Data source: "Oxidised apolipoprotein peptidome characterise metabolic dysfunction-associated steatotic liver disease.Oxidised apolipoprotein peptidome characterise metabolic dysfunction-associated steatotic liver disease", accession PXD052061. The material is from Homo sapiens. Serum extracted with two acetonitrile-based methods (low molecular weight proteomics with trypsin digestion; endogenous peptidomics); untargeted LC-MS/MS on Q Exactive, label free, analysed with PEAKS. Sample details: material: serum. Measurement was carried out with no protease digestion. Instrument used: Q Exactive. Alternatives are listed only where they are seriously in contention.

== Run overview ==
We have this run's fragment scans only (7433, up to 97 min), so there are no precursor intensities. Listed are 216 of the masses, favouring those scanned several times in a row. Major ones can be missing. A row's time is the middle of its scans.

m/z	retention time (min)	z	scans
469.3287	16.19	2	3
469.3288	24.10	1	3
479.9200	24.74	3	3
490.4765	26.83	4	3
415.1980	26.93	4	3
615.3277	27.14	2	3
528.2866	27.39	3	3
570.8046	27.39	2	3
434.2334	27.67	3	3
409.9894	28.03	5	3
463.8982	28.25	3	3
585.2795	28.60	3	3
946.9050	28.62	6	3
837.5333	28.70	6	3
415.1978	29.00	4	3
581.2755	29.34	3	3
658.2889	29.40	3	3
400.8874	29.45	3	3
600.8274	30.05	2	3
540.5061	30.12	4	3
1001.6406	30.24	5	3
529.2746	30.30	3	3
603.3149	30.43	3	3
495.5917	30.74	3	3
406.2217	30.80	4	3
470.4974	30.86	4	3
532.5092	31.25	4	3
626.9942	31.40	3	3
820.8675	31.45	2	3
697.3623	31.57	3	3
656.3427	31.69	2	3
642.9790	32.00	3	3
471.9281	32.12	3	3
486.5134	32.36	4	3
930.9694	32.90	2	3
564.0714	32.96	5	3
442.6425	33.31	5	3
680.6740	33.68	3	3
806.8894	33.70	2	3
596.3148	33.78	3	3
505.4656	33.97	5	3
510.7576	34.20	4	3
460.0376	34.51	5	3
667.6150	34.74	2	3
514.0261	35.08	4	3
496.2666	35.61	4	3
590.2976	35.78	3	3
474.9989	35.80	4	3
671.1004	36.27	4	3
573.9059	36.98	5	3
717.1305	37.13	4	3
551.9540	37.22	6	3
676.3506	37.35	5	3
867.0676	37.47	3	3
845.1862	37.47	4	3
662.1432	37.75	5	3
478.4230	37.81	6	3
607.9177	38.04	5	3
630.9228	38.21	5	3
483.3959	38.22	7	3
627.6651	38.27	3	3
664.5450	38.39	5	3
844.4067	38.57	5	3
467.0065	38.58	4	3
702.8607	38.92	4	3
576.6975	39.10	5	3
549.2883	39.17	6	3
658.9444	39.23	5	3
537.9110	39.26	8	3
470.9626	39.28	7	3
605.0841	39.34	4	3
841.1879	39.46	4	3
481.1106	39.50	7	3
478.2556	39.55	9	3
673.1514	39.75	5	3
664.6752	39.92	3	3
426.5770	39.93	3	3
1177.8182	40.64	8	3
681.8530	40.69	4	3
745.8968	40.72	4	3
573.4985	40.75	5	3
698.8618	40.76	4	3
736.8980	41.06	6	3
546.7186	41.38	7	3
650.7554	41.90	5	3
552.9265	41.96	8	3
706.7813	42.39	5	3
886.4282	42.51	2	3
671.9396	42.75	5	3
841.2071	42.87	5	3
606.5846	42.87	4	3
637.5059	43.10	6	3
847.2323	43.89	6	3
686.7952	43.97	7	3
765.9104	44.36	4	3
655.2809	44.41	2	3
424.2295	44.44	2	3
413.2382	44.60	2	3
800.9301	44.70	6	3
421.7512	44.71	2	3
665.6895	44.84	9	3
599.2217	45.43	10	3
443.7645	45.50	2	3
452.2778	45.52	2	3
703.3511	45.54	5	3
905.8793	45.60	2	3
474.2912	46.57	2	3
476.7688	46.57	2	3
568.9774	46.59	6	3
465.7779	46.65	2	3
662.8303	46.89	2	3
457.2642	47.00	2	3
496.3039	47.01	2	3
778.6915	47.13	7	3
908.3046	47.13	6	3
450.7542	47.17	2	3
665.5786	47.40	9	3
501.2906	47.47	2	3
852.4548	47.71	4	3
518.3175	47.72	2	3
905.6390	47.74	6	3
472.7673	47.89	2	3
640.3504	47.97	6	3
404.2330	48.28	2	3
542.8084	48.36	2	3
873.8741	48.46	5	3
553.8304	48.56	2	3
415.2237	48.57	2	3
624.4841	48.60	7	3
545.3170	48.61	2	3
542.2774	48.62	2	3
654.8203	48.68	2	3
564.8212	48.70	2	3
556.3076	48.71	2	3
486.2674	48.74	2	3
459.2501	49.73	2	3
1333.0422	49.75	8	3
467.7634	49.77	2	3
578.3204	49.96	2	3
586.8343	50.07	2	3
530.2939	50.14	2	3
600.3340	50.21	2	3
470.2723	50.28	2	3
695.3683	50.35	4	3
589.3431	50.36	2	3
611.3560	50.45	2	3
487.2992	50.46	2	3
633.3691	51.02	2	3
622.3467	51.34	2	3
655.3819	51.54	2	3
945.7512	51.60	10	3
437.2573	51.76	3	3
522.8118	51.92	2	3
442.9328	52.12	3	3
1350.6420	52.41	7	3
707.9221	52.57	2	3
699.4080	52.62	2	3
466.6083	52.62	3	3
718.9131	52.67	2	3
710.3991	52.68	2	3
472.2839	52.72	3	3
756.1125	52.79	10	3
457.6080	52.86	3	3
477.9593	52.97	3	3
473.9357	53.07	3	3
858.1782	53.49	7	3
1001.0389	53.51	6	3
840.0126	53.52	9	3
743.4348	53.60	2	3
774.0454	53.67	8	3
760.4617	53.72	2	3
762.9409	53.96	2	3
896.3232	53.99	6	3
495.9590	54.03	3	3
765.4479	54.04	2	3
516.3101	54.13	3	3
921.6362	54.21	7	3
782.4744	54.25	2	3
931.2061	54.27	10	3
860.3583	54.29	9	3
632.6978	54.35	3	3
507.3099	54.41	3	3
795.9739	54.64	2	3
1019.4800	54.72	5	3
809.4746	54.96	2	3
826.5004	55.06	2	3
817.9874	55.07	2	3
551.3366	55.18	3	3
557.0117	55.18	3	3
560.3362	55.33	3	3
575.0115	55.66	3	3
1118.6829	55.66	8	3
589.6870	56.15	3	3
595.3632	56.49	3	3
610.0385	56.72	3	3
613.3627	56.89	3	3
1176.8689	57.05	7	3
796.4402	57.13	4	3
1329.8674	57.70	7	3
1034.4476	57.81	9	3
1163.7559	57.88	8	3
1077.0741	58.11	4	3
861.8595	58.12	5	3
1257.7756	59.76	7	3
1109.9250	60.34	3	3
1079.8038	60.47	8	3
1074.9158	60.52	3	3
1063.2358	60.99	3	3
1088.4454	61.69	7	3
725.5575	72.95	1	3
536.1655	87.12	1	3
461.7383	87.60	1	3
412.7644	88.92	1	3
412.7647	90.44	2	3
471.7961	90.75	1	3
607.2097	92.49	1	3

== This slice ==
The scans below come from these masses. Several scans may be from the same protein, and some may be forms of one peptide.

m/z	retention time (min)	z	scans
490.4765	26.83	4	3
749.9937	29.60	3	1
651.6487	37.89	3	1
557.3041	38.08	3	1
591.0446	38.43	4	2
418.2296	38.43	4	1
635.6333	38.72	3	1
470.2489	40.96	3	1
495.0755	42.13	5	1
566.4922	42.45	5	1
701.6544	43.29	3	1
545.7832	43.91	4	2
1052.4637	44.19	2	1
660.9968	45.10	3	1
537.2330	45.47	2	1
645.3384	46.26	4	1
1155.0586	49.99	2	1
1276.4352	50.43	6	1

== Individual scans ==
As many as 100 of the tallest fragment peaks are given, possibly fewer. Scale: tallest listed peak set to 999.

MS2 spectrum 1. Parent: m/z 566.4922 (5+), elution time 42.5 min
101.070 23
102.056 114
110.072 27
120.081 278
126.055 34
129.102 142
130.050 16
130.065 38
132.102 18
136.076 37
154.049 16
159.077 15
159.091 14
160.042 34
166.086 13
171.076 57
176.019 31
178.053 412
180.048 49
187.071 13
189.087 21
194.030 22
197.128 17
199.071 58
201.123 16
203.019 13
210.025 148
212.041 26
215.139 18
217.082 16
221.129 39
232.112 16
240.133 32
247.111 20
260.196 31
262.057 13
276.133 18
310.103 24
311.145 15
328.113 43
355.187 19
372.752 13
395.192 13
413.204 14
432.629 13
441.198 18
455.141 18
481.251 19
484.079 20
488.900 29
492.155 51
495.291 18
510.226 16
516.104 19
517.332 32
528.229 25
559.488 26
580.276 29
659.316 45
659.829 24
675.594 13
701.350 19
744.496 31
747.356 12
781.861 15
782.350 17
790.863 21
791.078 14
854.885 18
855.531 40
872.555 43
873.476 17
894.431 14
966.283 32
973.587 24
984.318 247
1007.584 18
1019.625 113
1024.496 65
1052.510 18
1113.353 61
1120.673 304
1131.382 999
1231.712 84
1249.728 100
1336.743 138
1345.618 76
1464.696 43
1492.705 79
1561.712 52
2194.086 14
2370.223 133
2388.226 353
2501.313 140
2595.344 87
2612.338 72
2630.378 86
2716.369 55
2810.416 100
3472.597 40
Identified fragments:
immonium Q	101.07
immonium E	102.06
immonium F	120.08
y1	132.10
internal SA	159.08
immonium W	159.09
a2	171.08
internal SE-CO	189.09
b2	199.07
internal LS	201.12
internal SE	217.08
y2	260.20
internal FQ	276.13
b3-H2O	310.10
b3	328.11
y6 2+	372.75
a4	413.20
b4	441.20
y4	517.33
b5	528.23
b10 2+	580.28
y6	744.50
b14 2+	854.89
y7-NH3	855.53
y7	872.56
y8	1019.63
y9	1120.67
y10-H2O	1231.71
y11	1336.74
b11	1345.62
b13-H2O	1561.71
y19-H2O	2370.22
y19	2388.23
y20	2501.31
y21-H2O	2612.34
y21	2630.38
First choice: (pyro)-QSELSAKM(ox)REWFSETFQKVKEKL
Confidence: 0.99

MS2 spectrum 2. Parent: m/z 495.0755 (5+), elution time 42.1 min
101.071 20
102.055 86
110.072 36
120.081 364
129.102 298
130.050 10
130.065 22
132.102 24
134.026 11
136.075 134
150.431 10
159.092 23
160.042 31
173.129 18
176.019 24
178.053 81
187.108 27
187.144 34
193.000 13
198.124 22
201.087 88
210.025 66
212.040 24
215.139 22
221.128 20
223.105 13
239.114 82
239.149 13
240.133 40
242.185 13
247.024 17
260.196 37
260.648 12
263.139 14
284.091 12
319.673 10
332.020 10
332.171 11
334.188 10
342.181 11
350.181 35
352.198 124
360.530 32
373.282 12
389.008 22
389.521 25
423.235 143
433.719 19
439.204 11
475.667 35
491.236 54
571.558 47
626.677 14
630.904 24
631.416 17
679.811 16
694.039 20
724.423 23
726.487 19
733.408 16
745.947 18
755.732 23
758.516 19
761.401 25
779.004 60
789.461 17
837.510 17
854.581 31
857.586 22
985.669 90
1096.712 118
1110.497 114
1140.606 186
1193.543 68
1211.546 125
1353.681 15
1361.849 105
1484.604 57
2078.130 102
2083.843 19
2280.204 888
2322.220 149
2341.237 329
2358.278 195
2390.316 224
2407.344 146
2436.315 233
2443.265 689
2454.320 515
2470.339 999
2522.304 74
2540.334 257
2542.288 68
Identified fragments:
immonium Q	101.07
immonium E	102.06
immonium F	120.08
y1	132.10
immonium W	159.09
y3 2+	187.14
y2-H2O	242.19
y2	260.20
y3	373.28
b6-NH3 2+	439.20
b7 2+	491.24
y10 2+	630.90
b10 2+	679.81
y12 2+	745.95
y6	758.52
y13 2+	789.46
y7	857.59
y8	985.67
y9-NH3	1096.71
b8	1110.50
b9-H2O	1193.54
b9	1211.55
y11	1361.85
b18-H2O	2322.22
First choice: KM(ox)REWFSETFQKVKEKLKI
Confidence: 0.98

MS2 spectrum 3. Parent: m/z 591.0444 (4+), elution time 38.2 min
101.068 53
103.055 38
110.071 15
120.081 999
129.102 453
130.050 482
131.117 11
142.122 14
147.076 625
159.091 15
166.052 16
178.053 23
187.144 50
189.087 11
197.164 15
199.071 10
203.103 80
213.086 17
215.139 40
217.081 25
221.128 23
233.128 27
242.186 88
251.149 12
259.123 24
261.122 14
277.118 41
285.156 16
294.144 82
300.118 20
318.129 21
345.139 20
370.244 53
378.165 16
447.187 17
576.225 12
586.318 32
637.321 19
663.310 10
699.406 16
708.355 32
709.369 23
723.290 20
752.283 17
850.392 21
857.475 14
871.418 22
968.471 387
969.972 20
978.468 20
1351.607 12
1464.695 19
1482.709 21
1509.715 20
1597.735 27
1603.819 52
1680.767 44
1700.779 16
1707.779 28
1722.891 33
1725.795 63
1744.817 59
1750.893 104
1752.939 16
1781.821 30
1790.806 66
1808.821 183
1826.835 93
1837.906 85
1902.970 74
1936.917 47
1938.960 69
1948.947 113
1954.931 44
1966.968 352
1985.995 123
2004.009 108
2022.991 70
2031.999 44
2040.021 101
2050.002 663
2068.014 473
Identified fragments:
immonium F	120.08
y1-NH3	130.05
y1	147.08
immonium W	159.09
internal SE-CO	189.09
internal SE-H2O	199.07
internal SE	217.08
b2	242.19
y2-NH3	277.12
y2	294.14
internal SET-H2O	300.12
internal SET	318.13
internal QSE	345.14
b3	370.24
y3-NH3	378.17
b5	586.32
b6	699.41
b12 2+	709.37
b8	857.48
b13	1603.82
a14	1722.89
b14	1750.89
b16-CH4SO	1902.97
a16	1938.96
b16-H2O	1948.95
b16	1966.97
b17-CH4SO	2004.01
a17	2040.02
b17-H2O	2050.00
b17	2068.01
First choice: IKQSELSAKM(ox)REWFSETFQ
Confidence: 0.98

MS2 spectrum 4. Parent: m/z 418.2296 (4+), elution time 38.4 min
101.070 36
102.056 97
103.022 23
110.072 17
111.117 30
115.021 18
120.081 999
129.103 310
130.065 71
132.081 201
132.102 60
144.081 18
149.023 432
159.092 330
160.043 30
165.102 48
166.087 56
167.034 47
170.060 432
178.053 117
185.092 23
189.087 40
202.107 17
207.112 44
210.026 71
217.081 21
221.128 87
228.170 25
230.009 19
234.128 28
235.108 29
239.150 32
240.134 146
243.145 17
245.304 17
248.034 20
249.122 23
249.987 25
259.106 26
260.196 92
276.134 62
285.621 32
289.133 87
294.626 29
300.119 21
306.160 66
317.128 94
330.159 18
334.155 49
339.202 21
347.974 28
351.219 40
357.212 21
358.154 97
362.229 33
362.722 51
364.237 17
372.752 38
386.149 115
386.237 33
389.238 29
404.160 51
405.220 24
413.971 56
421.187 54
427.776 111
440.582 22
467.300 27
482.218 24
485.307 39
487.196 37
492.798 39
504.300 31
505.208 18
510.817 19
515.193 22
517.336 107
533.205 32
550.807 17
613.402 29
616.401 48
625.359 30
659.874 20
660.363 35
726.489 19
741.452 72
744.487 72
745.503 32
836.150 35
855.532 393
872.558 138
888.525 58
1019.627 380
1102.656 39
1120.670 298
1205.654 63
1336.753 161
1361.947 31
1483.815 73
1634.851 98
Compared with scan 1, this peptide measures about 1158.54 Da lighter. Shared peaks include that scan's y2, y4, y6, y6 2+, y7, y8, y9 and y11.
Identified fragments:
immonium Q	101.07
immonium E	102.06
immonium F	120.08
y1	132.10
immonium W	159.09
internal SE-CO	189.09
internal FS-CO	207.11
internal SE	217.08
internal TF-CO	221.13
internal KV	228.17
internal FS	235.11
internal TF	249.12
y2	260.20
internal FQ	276.13
a2	306.16
b2	334.16
internal VKE-H2O	339.20
internal VKE	357.21
y6-NH3 2+	364.24
y6 2+	372.75
internal KEK	386.24
y3	389.24
p-NH3 4+	413.97
b3	421.19
y7-H2O 2+	427.78
internal KVKE	485.31
y4	517.34
y5	616.40
y10 2+	625.36
y11-H2O 2+	659.87
y11-NH3 2+	660.36
y6-H2O	726.49
y6	744.49
y7-NH3	855.53
y7	872.56
y8	1019.63
y9-H2O	1102.66
y9	1120.67
y11	1336.75
y12	1483.82
First choice: WFSETFQKVKEKL
Confidence: 0.99

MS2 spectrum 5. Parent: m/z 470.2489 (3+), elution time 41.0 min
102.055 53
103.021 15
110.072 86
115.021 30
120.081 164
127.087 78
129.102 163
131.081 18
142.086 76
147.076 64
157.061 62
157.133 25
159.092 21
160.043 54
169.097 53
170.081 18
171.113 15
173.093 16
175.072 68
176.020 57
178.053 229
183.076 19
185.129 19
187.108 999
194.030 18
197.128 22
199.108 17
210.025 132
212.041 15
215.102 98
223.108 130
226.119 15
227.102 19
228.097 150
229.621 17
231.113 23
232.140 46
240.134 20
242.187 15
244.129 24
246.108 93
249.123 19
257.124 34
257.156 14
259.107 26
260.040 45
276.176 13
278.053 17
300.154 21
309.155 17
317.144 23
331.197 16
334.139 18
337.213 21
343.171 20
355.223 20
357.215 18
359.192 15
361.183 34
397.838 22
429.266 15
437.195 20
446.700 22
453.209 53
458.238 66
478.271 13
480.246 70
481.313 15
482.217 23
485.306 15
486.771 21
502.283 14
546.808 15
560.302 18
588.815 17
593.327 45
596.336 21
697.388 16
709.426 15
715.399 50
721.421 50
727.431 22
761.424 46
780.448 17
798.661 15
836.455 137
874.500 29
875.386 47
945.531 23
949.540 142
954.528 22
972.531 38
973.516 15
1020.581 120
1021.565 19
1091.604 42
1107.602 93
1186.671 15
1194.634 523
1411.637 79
Identified fragments:
immonium E	102.06
immonium F	120.08
internal SS-CO	147.08
internal SS-H2O	157.06
internal AL-CO	157.13
internal SS	175.07
internal AL	185.13
a2	187.11
b2	215.10
y2	223.11
internal SSA-H2O	228.10
internal KL	242.19
internal DK	244.13
internal SSA	246.11
internal ALD	300.15
y3-H2O	334.14
internal LDK	357.22
internal SSAL	359.19
y4	480.25
internal DKLK	485.31
y9-NH3 2+	502.28
y11-H2O 2+	588.82
y5	593.33
y6	721.42
y7	836.46
y8	949.54
y9	1020.58
y10	1107.60
y11	1194.63
First choice: DVSSALDKLKEFG
Confidence: 0.99

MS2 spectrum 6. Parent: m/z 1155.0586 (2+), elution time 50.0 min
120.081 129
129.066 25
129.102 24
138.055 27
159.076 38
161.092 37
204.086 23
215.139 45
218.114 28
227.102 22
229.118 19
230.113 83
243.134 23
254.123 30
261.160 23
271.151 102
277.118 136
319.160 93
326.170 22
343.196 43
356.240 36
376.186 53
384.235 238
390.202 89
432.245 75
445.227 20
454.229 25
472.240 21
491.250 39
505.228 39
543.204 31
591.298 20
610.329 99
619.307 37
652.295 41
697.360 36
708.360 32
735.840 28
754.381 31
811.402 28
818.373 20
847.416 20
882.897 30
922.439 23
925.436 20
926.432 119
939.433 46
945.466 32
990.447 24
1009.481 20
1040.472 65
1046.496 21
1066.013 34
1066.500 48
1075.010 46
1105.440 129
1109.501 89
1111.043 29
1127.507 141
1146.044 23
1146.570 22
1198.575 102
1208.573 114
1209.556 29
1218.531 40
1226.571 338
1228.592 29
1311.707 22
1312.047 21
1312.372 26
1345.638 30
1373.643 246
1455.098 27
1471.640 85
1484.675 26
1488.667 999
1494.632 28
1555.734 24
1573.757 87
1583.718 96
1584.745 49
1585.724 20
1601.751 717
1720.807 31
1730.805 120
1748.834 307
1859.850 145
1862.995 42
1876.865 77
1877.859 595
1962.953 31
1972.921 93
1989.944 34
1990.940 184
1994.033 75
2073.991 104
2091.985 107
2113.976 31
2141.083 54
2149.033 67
Identified fragments:
immonium F	120.08
internal GA	129.07
internal TG	159.08
y2	161.09
internal LT	215.14
y3	218.11
internal PE	227.10
internal DI	229.12
internal TGA	230.11
internal EL	243.13
b2-NH3	254.12
internal IF	261.16
b2	271.15
internal FE	277.12
y4	319.16
internal LTGA	343.20
a3	356.24
internal FDI	376.19
b3	384.24
internal IFE	390.20
y5	432.25
internal FELT	491.25
internal DIFE	505.23
internal PESGGD	543.20
b5	610.33
b6	697.36
y7	708.36
b14-H2O 2+	735.84
b7	754.38
b8	811.40
b9	926.43
b17 2+	939.43
b10	1040.47
b19 2+	1046.50
b20-H2O 2+	1066.01
b20-NH3 2+	1066.50
b20 2+	1075.01
b11-H2O	1109.50
b11	1127.51
p-H2O 2+	1146.04
a12	1198.58
b12-H2O	1208.57
b12-NH3	1209.56
b12	1226.57
a13	1345.64
b13	1373.64
b14-NH3	1471.64
b14	1488.67
y15	1555.73
a15	1573.76
b15	1601.75
b16-H2O	1730.81
b16	1748.83
b17-H2O	1859.85
b17	1877.86
a18	1962.95
b18-H2O	1972.92
b18	1990.94
b19-H2O	2073.99
b19	2091.99
b20	2149.03
First choice: NRIPESGGDNSVFDIFELTGAA
Confidence: 0.99

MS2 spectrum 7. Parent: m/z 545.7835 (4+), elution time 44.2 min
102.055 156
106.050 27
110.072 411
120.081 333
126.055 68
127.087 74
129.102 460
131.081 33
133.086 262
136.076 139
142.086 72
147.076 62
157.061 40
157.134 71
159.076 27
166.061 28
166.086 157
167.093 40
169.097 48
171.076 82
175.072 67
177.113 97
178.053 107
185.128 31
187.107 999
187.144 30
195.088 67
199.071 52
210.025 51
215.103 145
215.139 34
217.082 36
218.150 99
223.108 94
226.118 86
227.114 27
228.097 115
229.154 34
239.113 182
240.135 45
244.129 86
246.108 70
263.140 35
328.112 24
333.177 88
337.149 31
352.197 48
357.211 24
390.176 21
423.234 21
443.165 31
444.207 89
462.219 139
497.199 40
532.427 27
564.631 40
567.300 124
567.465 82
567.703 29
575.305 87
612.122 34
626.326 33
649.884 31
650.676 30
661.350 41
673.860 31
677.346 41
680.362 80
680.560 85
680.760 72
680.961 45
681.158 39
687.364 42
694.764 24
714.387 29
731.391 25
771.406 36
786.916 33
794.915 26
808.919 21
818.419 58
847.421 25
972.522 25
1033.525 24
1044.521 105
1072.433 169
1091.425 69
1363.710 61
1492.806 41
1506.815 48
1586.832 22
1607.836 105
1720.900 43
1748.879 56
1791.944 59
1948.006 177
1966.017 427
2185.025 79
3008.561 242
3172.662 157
Compared with scan 5, this peptide measures about 771.38 Da heavier. The peaks in common include scan 5's b2. Moved by the same mass: that scan's y6 to 1492.81 (y13 here), y7 to 1607.84 (y14 here), y8 to 1720.90 (y15 here), y9 to 1791.94 (y16 here), y11 to 1966.02 (y18 here).
Identified fragments:
immonium E	102.06
immonium F	120.08
y3 2+	167.09
a2	187.11
b2	215.10
y2	218.15
internal SSA-H2O	228.10
internal SSA	246.11
y3	333.18
internal LDK	357.21
y4-H2O	444.21
y4	462.22
y5	575.31
y11 2+	626.33
y12-H2O 2+	673.86
y8	847.42
y13	1492.81
y14	1607.84
y15	1720.90
y16	1791.94
y18-H2O	1948.01
y18	1966.02
First choice: DVSSALDKLKEFGNTLEDKA
Confidence: 0.99

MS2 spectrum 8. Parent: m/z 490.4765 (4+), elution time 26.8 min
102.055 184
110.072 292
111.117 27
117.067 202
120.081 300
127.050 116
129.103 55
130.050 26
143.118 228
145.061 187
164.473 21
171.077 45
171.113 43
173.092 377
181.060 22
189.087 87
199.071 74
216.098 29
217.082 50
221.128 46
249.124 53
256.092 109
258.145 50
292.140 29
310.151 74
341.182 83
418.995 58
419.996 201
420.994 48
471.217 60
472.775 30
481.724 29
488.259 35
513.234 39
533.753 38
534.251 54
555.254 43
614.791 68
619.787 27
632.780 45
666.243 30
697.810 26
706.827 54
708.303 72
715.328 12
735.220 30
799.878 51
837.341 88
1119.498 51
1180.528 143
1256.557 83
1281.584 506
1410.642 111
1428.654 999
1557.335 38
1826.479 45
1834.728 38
Identified fragments:
immonium E	102.06
immonium H	110.07
a2	117.07
immonium F	120.08
b2-H2O	127.05
internal GI-CO	143.12
b2	145.06
internal GI	171.11
y2	173.09
internal SE-CO	189.09
internal SE-H2O	199.07
internal TN	216.10
internal SE	217.08
internal FT-CO	221.13
internal FT	249.12
b3-H2O	256.09
internal KE	258.15
y3-H2O	292.14
y3	310.15
b6-H2O	513.23
y10 2+	533.75
y5	534.25
y12-NH3 2+	632.78
y7	708.30
y15 2+	799.88
y8	837.34
y11	1180.53
y12	1281.58
y13-H2O	1410.64
y13	1428.65
First choice: GSESGIFTNTKESSSHHPG
Confidence: 0.99

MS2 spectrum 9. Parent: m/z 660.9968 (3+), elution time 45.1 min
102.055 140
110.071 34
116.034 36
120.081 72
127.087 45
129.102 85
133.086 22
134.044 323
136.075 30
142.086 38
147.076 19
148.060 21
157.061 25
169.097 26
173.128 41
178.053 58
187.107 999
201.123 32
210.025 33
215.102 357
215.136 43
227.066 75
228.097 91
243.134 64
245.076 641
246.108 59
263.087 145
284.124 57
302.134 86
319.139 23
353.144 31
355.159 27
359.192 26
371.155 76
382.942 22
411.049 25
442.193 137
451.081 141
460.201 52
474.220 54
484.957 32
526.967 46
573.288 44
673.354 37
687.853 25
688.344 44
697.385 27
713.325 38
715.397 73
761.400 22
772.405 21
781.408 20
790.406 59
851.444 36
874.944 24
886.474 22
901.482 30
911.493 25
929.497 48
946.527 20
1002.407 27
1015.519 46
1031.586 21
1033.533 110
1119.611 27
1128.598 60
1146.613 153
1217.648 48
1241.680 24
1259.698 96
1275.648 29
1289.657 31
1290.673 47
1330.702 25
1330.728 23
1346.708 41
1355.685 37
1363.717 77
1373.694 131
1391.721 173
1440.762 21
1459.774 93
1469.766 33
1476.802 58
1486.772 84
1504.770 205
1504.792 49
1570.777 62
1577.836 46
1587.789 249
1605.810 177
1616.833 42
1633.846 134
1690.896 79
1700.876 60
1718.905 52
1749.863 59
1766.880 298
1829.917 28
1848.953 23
Against scan 7, the neutral mass is about 199.14 Da lighter. Recurring here: that scan's b2. Moved by the same mass: that scan's y3 to 134.04 (y1 here), y4 to 263.09 (y2 here), y18 to 1766.88 (y16 here).
Identified fragments:
immonium E	102.06
y1-H2O	116.03
immonium F	120.08
y1	134.04
a2	187.11
b2	215.10
internal SSA-H2O	228.10
internal LE	243.13
y2-H2O	245.08
internal SSA	246.11
y2	263.09
b3-H2O	284.12
b3	302.13
internal FGN	319.14
internal SSAL	359.19
b4-H2O	371.16
b5-H2O	442.19
b5	460.20
b6	573.29
y13 2+	761.40
b16-NH3 2+	851.44
y16-H2O 2+	874.94
b9-H2O	911.49
b9	929.50
y11-H2O	1275.65
b13-NH3	1373.69
b14	1504.77
b15-H2O	1587.79
b15	1605.81
a16	1690.90
b16-H2O	1700.88
b16	1718.91
y16-NH3	1749.86
y16	1766.88
b17-H2O	1829.92
First choice: DVSSALDKLKEFGNTLED
Confidence: 0.99

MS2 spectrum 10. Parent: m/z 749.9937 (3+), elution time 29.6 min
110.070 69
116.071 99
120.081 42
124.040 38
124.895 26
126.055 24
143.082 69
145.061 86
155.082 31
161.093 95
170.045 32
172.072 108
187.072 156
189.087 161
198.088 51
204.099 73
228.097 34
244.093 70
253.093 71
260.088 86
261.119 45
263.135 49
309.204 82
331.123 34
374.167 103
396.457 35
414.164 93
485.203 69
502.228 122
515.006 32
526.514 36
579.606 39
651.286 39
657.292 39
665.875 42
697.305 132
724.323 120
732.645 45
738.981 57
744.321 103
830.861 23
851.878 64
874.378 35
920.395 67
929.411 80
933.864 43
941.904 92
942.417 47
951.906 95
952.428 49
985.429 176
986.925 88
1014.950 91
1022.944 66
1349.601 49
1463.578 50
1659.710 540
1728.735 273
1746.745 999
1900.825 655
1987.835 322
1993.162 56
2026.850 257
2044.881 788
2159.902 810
Identified fragments:
immonium H	110.07
immonium F	120.08
internal SG	145.06
internal PG	155.08
a2	161.09
internal GN	172.07
y2-NH3	187.07
b2	189.09
y2	204.10
b3-H2O	228.10
y3-NH3	244.09
y3	261.12
y4-NH3	331.12
b4	374.17
y6-NH3	485.20
y6	502.23
b6	697.31
b13 2+	724.32
p-NH3 3+	744.32
b18-H2O 2+	941.90
b19-H2O 2+	985.43
b20 2+	1022.94
b15	1659.71
b16-H2O	1728.74
b16	1746.75
b18	1900.83
b19	1987.84
b20-H2O	2026.85
b20	2044.88
First choice: STGQWHSESGSFRPDSPGSGNA
Confidence: 0.90

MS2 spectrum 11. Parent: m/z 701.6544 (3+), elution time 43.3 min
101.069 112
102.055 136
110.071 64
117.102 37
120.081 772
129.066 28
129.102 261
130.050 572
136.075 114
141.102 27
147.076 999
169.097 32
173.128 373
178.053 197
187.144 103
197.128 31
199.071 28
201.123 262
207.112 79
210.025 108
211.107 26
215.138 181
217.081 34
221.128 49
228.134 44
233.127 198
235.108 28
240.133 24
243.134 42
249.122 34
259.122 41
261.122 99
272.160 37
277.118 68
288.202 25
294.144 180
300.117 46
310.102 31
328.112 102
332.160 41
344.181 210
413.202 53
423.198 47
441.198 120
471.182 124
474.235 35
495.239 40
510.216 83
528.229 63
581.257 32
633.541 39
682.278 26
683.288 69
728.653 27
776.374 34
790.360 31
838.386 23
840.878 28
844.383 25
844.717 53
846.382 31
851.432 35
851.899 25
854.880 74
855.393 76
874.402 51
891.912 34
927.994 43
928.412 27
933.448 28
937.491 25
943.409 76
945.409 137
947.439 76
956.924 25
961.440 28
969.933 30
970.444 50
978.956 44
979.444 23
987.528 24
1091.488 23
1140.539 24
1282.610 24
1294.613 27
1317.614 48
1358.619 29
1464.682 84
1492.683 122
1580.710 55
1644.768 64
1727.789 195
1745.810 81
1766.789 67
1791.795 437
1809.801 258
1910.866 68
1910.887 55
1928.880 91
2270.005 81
Against scan 1, the neutral mass is about 725.48 Da lighter. Shared peaks include scan 1's b2, b3, b4, b5 and b14 2+. Moved by the same mass: scan 1's y7 to 147.08 (y1 here), y8 to 294.14 (y2 here).
Identified fragments:
immonium Q	101.07
immonium E	102.06
immonium F	120.08
y1-H2O	129.07
y1-NH3	130.05
y1	147.08
internal LS-CO	173.13
b2	199.07
internal LS	201.12
internal FS-CO	207.11
internal EL-CO	215.14
internal SE	217.08
internal TF-CO	221.13
internal FS	235.11
internal EL	243.13
internal TF	249.12
internal LSA	272.16
y2-NH3	277.12
y2	294.14
a3	300.12
b3-H2O	310.10
b3	328.11
a4	413.20
b4	441.20
b5-H2O	510.22
b5	528.23
b6-H2O	581.26
b13 2+	790.36
b14 2+	854.88
b8	874.40
b16-H2O 2+	969.93
a12	1464.68
b12	1492.68
b14-CH4SO	1644.77
b15-CH4SO	1745.81
b15-H2O	1791.80
b15	1809.80
First choice: (pyro)-QSELSAKM(ox)REWFSETFQ
Confidence: 0.99

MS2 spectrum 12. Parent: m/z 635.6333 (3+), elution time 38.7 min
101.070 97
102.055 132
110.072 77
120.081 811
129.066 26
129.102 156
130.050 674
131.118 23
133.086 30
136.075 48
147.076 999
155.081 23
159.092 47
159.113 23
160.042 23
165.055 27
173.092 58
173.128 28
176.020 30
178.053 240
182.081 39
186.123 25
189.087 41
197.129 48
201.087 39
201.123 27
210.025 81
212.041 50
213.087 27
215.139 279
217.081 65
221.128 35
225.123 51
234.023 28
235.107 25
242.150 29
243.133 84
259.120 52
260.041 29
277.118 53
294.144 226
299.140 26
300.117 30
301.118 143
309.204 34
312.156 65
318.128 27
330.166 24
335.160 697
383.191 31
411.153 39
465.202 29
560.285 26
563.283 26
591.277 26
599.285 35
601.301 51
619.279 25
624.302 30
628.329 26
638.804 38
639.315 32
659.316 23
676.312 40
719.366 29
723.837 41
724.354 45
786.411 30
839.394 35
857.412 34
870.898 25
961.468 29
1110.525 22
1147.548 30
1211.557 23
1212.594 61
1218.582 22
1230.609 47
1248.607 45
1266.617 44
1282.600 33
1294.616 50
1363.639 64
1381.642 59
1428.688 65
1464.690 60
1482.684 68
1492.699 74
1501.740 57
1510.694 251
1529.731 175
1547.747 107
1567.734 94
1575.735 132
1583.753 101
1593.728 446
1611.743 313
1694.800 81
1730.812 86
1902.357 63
Relative to scan 3, the neutral mass is about 456.27 Da lighter. The peaks in common include that scan's y1 and y2. Moved by the same mass: that scan's b6 to 243.13 (b2 here), b13 to 1147.55 (b9 here), b14 to 1294.62 (b10 here), b16 to 1510.69 (b12 here), b17 to 1611.74 (b13 here).
Identified fragments:
immonium Q	101.07
a1	102.06
immonium F	120.08
y1-H2O	129.07
y1-NH3	130.05
y1	147.08
immonium W	159.09
internal LS-CO	173.13
internal SE-CO	189.09
internal LS	201.12
a2	215.14
internal SE	217.08
b2-H2O	225.12
internal FS	235.11
b2	243.13
y2-NH3	277.12
y2	294.14
internal SET-H2O	300.12
b3-H2O	312.16
internal SET	318.13
b3	330.17
b4-H2O	383.19
b10-H2O 2+	638.80
b6-NH3	659.32
b14-H2O 2+	870.90
b8	961.47
b9	1147.55
y9-H2O	1211.56
a10	1266.62
b10	1294.62
b11-H2O	1363.64
b11	1381.64
b12-H2O	1492.70
b12	1510.69
b13-CH4SO	1547.75
y12	1575.74
a13	1583.75
b13-H2O	1593.73
b13	1611.74
First choice: ELSAKM(ox)REWFSETFQ
Confidence: 0.99

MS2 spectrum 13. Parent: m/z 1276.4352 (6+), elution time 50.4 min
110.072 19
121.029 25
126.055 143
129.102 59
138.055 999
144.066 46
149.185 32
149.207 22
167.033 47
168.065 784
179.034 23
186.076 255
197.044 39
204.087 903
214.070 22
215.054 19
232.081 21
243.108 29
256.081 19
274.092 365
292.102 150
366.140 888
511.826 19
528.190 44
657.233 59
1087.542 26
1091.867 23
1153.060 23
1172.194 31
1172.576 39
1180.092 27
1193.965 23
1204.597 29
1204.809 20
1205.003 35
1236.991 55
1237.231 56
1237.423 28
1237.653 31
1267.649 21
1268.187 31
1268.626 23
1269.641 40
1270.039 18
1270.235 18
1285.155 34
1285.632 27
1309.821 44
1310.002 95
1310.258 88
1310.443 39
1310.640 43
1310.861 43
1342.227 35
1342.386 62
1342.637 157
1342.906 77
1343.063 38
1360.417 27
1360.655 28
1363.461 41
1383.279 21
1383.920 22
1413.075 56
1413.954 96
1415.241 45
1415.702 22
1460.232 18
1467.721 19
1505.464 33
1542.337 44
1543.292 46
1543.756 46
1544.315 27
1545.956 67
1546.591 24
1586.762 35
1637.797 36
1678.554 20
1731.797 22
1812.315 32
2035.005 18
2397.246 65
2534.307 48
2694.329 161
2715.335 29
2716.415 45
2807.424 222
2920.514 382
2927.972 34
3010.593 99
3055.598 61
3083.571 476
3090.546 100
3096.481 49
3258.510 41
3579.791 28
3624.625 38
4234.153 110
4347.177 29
Identified fragments: none made
First choice: not identified

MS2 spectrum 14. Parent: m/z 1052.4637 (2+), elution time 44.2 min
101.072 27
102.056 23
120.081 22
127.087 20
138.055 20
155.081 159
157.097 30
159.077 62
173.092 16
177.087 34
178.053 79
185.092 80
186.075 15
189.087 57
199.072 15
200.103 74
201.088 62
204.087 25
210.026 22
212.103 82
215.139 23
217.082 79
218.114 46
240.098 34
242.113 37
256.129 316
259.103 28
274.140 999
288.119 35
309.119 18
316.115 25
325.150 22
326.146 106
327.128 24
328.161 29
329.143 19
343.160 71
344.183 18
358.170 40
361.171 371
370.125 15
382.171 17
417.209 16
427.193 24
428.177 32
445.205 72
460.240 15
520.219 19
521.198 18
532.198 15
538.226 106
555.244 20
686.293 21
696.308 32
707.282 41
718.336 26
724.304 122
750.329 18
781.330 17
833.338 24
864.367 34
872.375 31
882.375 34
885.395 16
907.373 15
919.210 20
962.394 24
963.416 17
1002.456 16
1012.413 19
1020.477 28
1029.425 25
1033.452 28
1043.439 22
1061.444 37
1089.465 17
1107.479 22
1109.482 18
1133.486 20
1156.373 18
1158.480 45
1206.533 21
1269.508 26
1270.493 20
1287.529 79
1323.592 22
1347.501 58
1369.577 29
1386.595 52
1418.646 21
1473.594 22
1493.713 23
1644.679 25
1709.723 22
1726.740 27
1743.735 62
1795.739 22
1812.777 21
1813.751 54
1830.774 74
Identified fragments:
y1-H2O	102.06
immonium F	120.08
internal PG-CO	127.09
internal PG	155.08
internal SP-CO	157.10
y2-H2O	159.08
y2	177.09
internal SP	185.09
b2	212.10
internal SPG	242.11
y3-H2O	256.13
internal SGN	259.10
y3	274.14
b3-NH3	309.12
b3	326.15
internal NPD	327.13
y4-H2O	343.16
internal VSGN	358.17
y4	361.17
y5	460.24
b5-H2O	520.22
b5-NH3	521.20
b5	538.23
a6	696.31
b6-NH3	707.28
y8	718.34
b6	724.30
b7	781.33
b8-H2O	864.37
b8	882.38
b9-NH3	1012.41
b10	1158.48
b11-H2O	1269.51
b11-NH3	1270.49
b11	1287.53
b12-NH3	1369.58
b12	1386.60
b15	1644.68
b16-NH3	1726.74
b17-H2O	1812.78
b17-NH3	1813.75
First choice: PNNPDWGTFEEVSGNVSPGT
Confidence: 0.99

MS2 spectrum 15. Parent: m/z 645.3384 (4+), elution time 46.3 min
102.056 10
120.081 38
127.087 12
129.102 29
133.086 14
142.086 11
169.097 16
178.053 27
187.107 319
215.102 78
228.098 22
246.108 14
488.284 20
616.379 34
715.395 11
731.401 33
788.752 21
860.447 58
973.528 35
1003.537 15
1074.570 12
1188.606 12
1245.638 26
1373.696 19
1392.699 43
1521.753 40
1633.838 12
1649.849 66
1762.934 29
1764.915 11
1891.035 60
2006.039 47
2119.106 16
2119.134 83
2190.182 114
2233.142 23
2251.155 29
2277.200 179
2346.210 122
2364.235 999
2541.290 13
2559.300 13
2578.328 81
Relative to scan 7, this peptide measures about 398.22 Da heavier. Recurring here: that scan's b2. Shifted by that mass: that scan's y2 to 616.38 (y5 here), y3 to 731.40 (y6 here), y4 to 860.45 (y7 here), y5 to 973.53 (y8 here), y8 to 1245.64 (y11 here).
Identified fragments:
immonium E	102.06
immonium F	120.08
a2	187.11
b2	215.10
internal SSA-H2O	228.10
internal SSA	246.11
y4	488.28
y5	616.38
y6	731.40
y21 3+	788.75
y7	860.45
y8	973.53
y17 2+	1003.54
y9	1074.57
y10	1188.61
y11	1245.64
b13-NH3	1373.70
y12	1392.70
y13	1521.75
y14	1649.85
y15	1762.93
y16	1891.04
y17	2006.04
y18	2119.13
y19	2190.18
y20	2277.20
y21-H2O	2346.21
y21	2364.24
p	2578.33
First choice: DVSSALDKLKEFGNTLEDKAREL
Confidence: 0.99

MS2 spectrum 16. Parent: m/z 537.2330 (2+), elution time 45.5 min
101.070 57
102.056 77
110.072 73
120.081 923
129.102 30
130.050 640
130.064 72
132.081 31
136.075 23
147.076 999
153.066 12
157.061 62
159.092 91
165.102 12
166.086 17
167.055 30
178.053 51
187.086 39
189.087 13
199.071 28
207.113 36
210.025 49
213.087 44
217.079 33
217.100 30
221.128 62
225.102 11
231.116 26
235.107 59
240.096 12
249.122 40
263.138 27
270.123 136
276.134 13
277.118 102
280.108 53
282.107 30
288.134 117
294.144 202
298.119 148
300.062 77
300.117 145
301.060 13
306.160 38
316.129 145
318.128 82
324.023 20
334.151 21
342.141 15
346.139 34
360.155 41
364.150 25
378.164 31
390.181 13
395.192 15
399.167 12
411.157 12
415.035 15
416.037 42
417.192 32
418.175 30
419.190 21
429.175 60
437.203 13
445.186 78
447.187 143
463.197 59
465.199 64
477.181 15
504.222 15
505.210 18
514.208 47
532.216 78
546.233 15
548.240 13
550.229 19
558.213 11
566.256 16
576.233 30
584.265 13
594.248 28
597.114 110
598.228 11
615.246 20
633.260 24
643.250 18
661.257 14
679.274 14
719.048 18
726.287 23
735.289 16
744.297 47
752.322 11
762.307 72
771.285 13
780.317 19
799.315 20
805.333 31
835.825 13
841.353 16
Against scan 12, this peptide measures about 831.43 Da lighter. Recurring here: that scan's y1 and y2. Shifted by that mass: scan 12's b9 to 316.13 (b2 here), b10 to 463.20 (b3 here), b11 to 550.23 (b4 here), b12 to 679.27 (b5 here), b13 to 780.32 (b6 here).
Identified fragments:
immonium Q	101.07
a1	102.06
immonium F	120.08
y1-NH3	130.05
y1	147.08
immonium W	159.09
internal FS-CO	207.11
internal TF-CO	221.13
internal FS	235.11
internal TF	249.12
y2-H2O	276.13
y2-NH3	277.12
a2	288.13
y2	294.14
b2-H2O	298.12
internal SET-H2O	300.12
b2	316.13
internal SET	318.13
internal FSE-H2O	346.14
internal FSE	364.15
y3-NH3	378.16
y3	395.19
b3-H2O	445.19
b3	463.20
internal FSET	465.20
b4-H2O	532.22
b4	550.23
b5-H2O	661.26
b5	679.27
a6	752.32
b6-H2O	762.31
b6	780.32
First choice: EWFSETFQ
Confidence: 0.95

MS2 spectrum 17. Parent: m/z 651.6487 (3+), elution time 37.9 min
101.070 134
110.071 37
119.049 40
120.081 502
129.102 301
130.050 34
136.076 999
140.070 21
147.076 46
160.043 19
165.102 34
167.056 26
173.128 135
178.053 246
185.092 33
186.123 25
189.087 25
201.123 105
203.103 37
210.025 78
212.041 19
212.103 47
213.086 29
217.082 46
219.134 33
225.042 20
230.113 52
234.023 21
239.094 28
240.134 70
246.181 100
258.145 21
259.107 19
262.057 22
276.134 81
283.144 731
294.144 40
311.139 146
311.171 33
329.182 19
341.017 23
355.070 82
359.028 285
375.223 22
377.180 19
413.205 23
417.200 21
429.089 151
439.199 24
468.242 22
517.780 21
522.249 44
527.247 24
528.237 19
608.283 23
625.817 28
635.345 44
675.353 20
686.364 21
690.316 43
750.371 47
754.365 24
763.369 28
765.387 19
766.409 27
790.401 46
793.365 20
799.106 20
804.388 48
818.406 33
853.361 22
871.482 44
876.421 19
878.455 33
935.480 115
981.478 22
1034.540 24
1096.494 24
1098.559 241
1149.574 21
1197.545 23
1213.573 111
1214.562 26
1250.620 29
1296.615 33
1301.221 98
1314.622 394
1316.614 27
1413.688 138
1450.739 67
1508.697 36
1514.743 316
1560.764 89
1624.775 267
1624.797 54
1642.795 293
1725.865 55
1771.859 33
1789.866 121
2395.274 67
Identified fragments:
immonium Q	101.07
immonium F	120.08
immonium Y	136.08
internal TV-CO	173.13
internal GK	186.12
internal TD-CO	189.09
internal TV	201.12
internal QT-H2O	212.10
internal TD	217.08
internal QT	230.11
internal EK-H2O	240.13
y2	246.18
internal EK	258.15
internal FQ	276.13
a2	283.14
b2	311.14
internal QTV-H2O	311.17
internal QTV	329.18
y3	375.22
internal FQT	377.18
internal TVTD	417.20
b3	439.20
y8 2+	468.24
y4	522.25
y5	635.35
y6	750.37
y8-CH4SO	871.48
y7	878.46
y8	935.48
y9	1098.56
y10-CH4SO	1149.57
y10	1213.57
y11-CH4SO	1250.62
y11-H2O	1296.62
y11	1314.62
y12	1413.69
y13-CH4SO	1450.74
y13	1514.74
y14-H2O	1624.80
y14	1642.80
y15-CH4SO	1725.87
y15-H2O	1771.86
y15	1789.87
First choice: YFQTVTDYGKDLM(ox)EKV
Confidence: 0.99

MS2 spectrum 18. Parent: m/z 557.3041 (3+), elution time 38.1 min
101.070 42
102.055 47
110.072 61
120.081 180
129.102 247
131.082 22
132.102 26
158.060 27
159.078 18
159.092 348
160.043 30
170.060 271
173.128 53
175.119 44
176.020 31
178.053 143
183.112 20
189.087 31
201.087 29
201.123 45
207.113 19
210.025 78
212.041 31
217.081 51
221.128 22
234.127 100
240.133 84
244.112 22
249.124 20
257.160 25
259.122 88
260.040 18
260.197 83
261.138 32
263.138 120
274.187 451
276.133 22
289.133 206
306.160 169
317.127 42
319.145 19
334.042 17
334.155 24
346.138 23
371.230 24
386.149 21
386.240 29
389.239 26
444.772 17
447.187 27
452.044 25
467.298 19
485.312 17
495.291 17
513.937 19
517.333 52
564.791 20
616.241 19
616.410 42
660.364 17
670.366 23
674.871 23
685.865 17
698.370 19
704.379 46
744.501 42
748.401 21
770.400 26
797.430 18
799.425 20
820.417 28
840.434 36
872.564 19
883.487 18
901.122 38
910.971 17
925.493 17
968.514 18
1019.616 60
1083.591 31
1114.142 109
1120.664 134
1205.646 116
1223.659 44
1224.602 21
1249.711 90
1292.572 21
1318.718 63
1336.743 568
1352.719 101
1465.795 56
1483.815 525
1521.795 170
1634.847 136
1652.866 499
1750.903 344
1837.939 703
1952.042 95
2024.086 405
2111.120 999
Same neutral mass as scan 4, at another charge and at about the same time. Shared peaks include that scan's y4, y5, y6, y7, y8, y9, y11 and y12.
Identified fragments:
immonium Q	101.07
immonium E	102.06
immonium F	120.08
y1	132.10
immonium W	159.09
y2	260.20
a2	306.16
b2	334.16
y3-H2O	371.23
internal KEK	386.24
y3	389.24
y4	517.33
y5	616.41
y11-NH3 2+	660.36
y6	744.50
y7	872.56
y8	1019.62
y9	1120.66
y10	1249.71
y11-H2O	1318.72
y11	1336.74
y12-H2O	1465.80
y12	1483.82
First choice: WFSETFQKVKEKL
Confidence: 0.99

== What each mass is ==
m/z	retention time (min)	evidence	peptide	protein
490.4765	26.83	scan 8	GSESGIFTNTKESSSHHPG	FGA
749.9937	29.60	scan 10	STGQWHSESGSFRPDSPGSGNA	FGA
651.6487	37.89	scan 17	YFQTVTDYGKDLM(ox)EKV	APOA2
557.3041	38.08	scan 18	WFSETFQKVKEKL	APOC1
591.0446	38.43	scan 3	IKQSELSAKM(ox)REWFSETFQ	APOC1
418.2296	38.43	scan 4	WFSETFQKVKEKL	APOC1
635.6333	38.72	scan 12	ELSAKM(ox)REWFSETFQ	APOC1
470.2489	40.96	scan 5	DVSSALDKLKEFG	APOC1
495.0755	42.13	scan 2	KM(ox)REWFSETFQKVKEKLKI	APOC1
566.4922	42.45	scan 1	(pyro)-QSELSAKM(ox)REWFSETFQKVKEKL	APOC1
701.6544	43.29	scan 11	(pyro)-QSELSAKM(ox)REWFSETFQ	APOC1
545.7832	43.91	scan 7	DVSSALDKLKEFGNTLEDKA	APOC1
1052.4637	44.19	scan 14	PNNPDWGTFEEVSGNVSPGT	FGA
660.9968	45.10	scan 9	DVSSALDKLKEFGNTLED	APOC1
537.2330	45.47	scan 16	EWFSETFQ	APOC1
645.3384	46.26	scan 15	DVSSALDKLKEFGNTLEDKAREL	APOC1
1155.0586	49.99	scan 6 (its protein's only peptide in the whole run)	NRIPESGGDNSVFDIFELTGAA	THBS1 (rests on one peptide)
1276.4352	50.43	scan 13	unknown	-

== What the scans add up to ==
- Scans 1, 2, 3, 4, 5, 7, 9, 11, 12, 15, 16 and 18: 11 peptides of Apolipoprotein C-I (APOC1, P02654). These scans cover residues 29-51 and 55-81 of its 83 residues.
- Scans 8, 10 and 14: 3 peptides of Fibrinogen alpha chain (FGA, P02671). These scans cover residues 382-403, 405-424 and 548-566 of its 866 residues.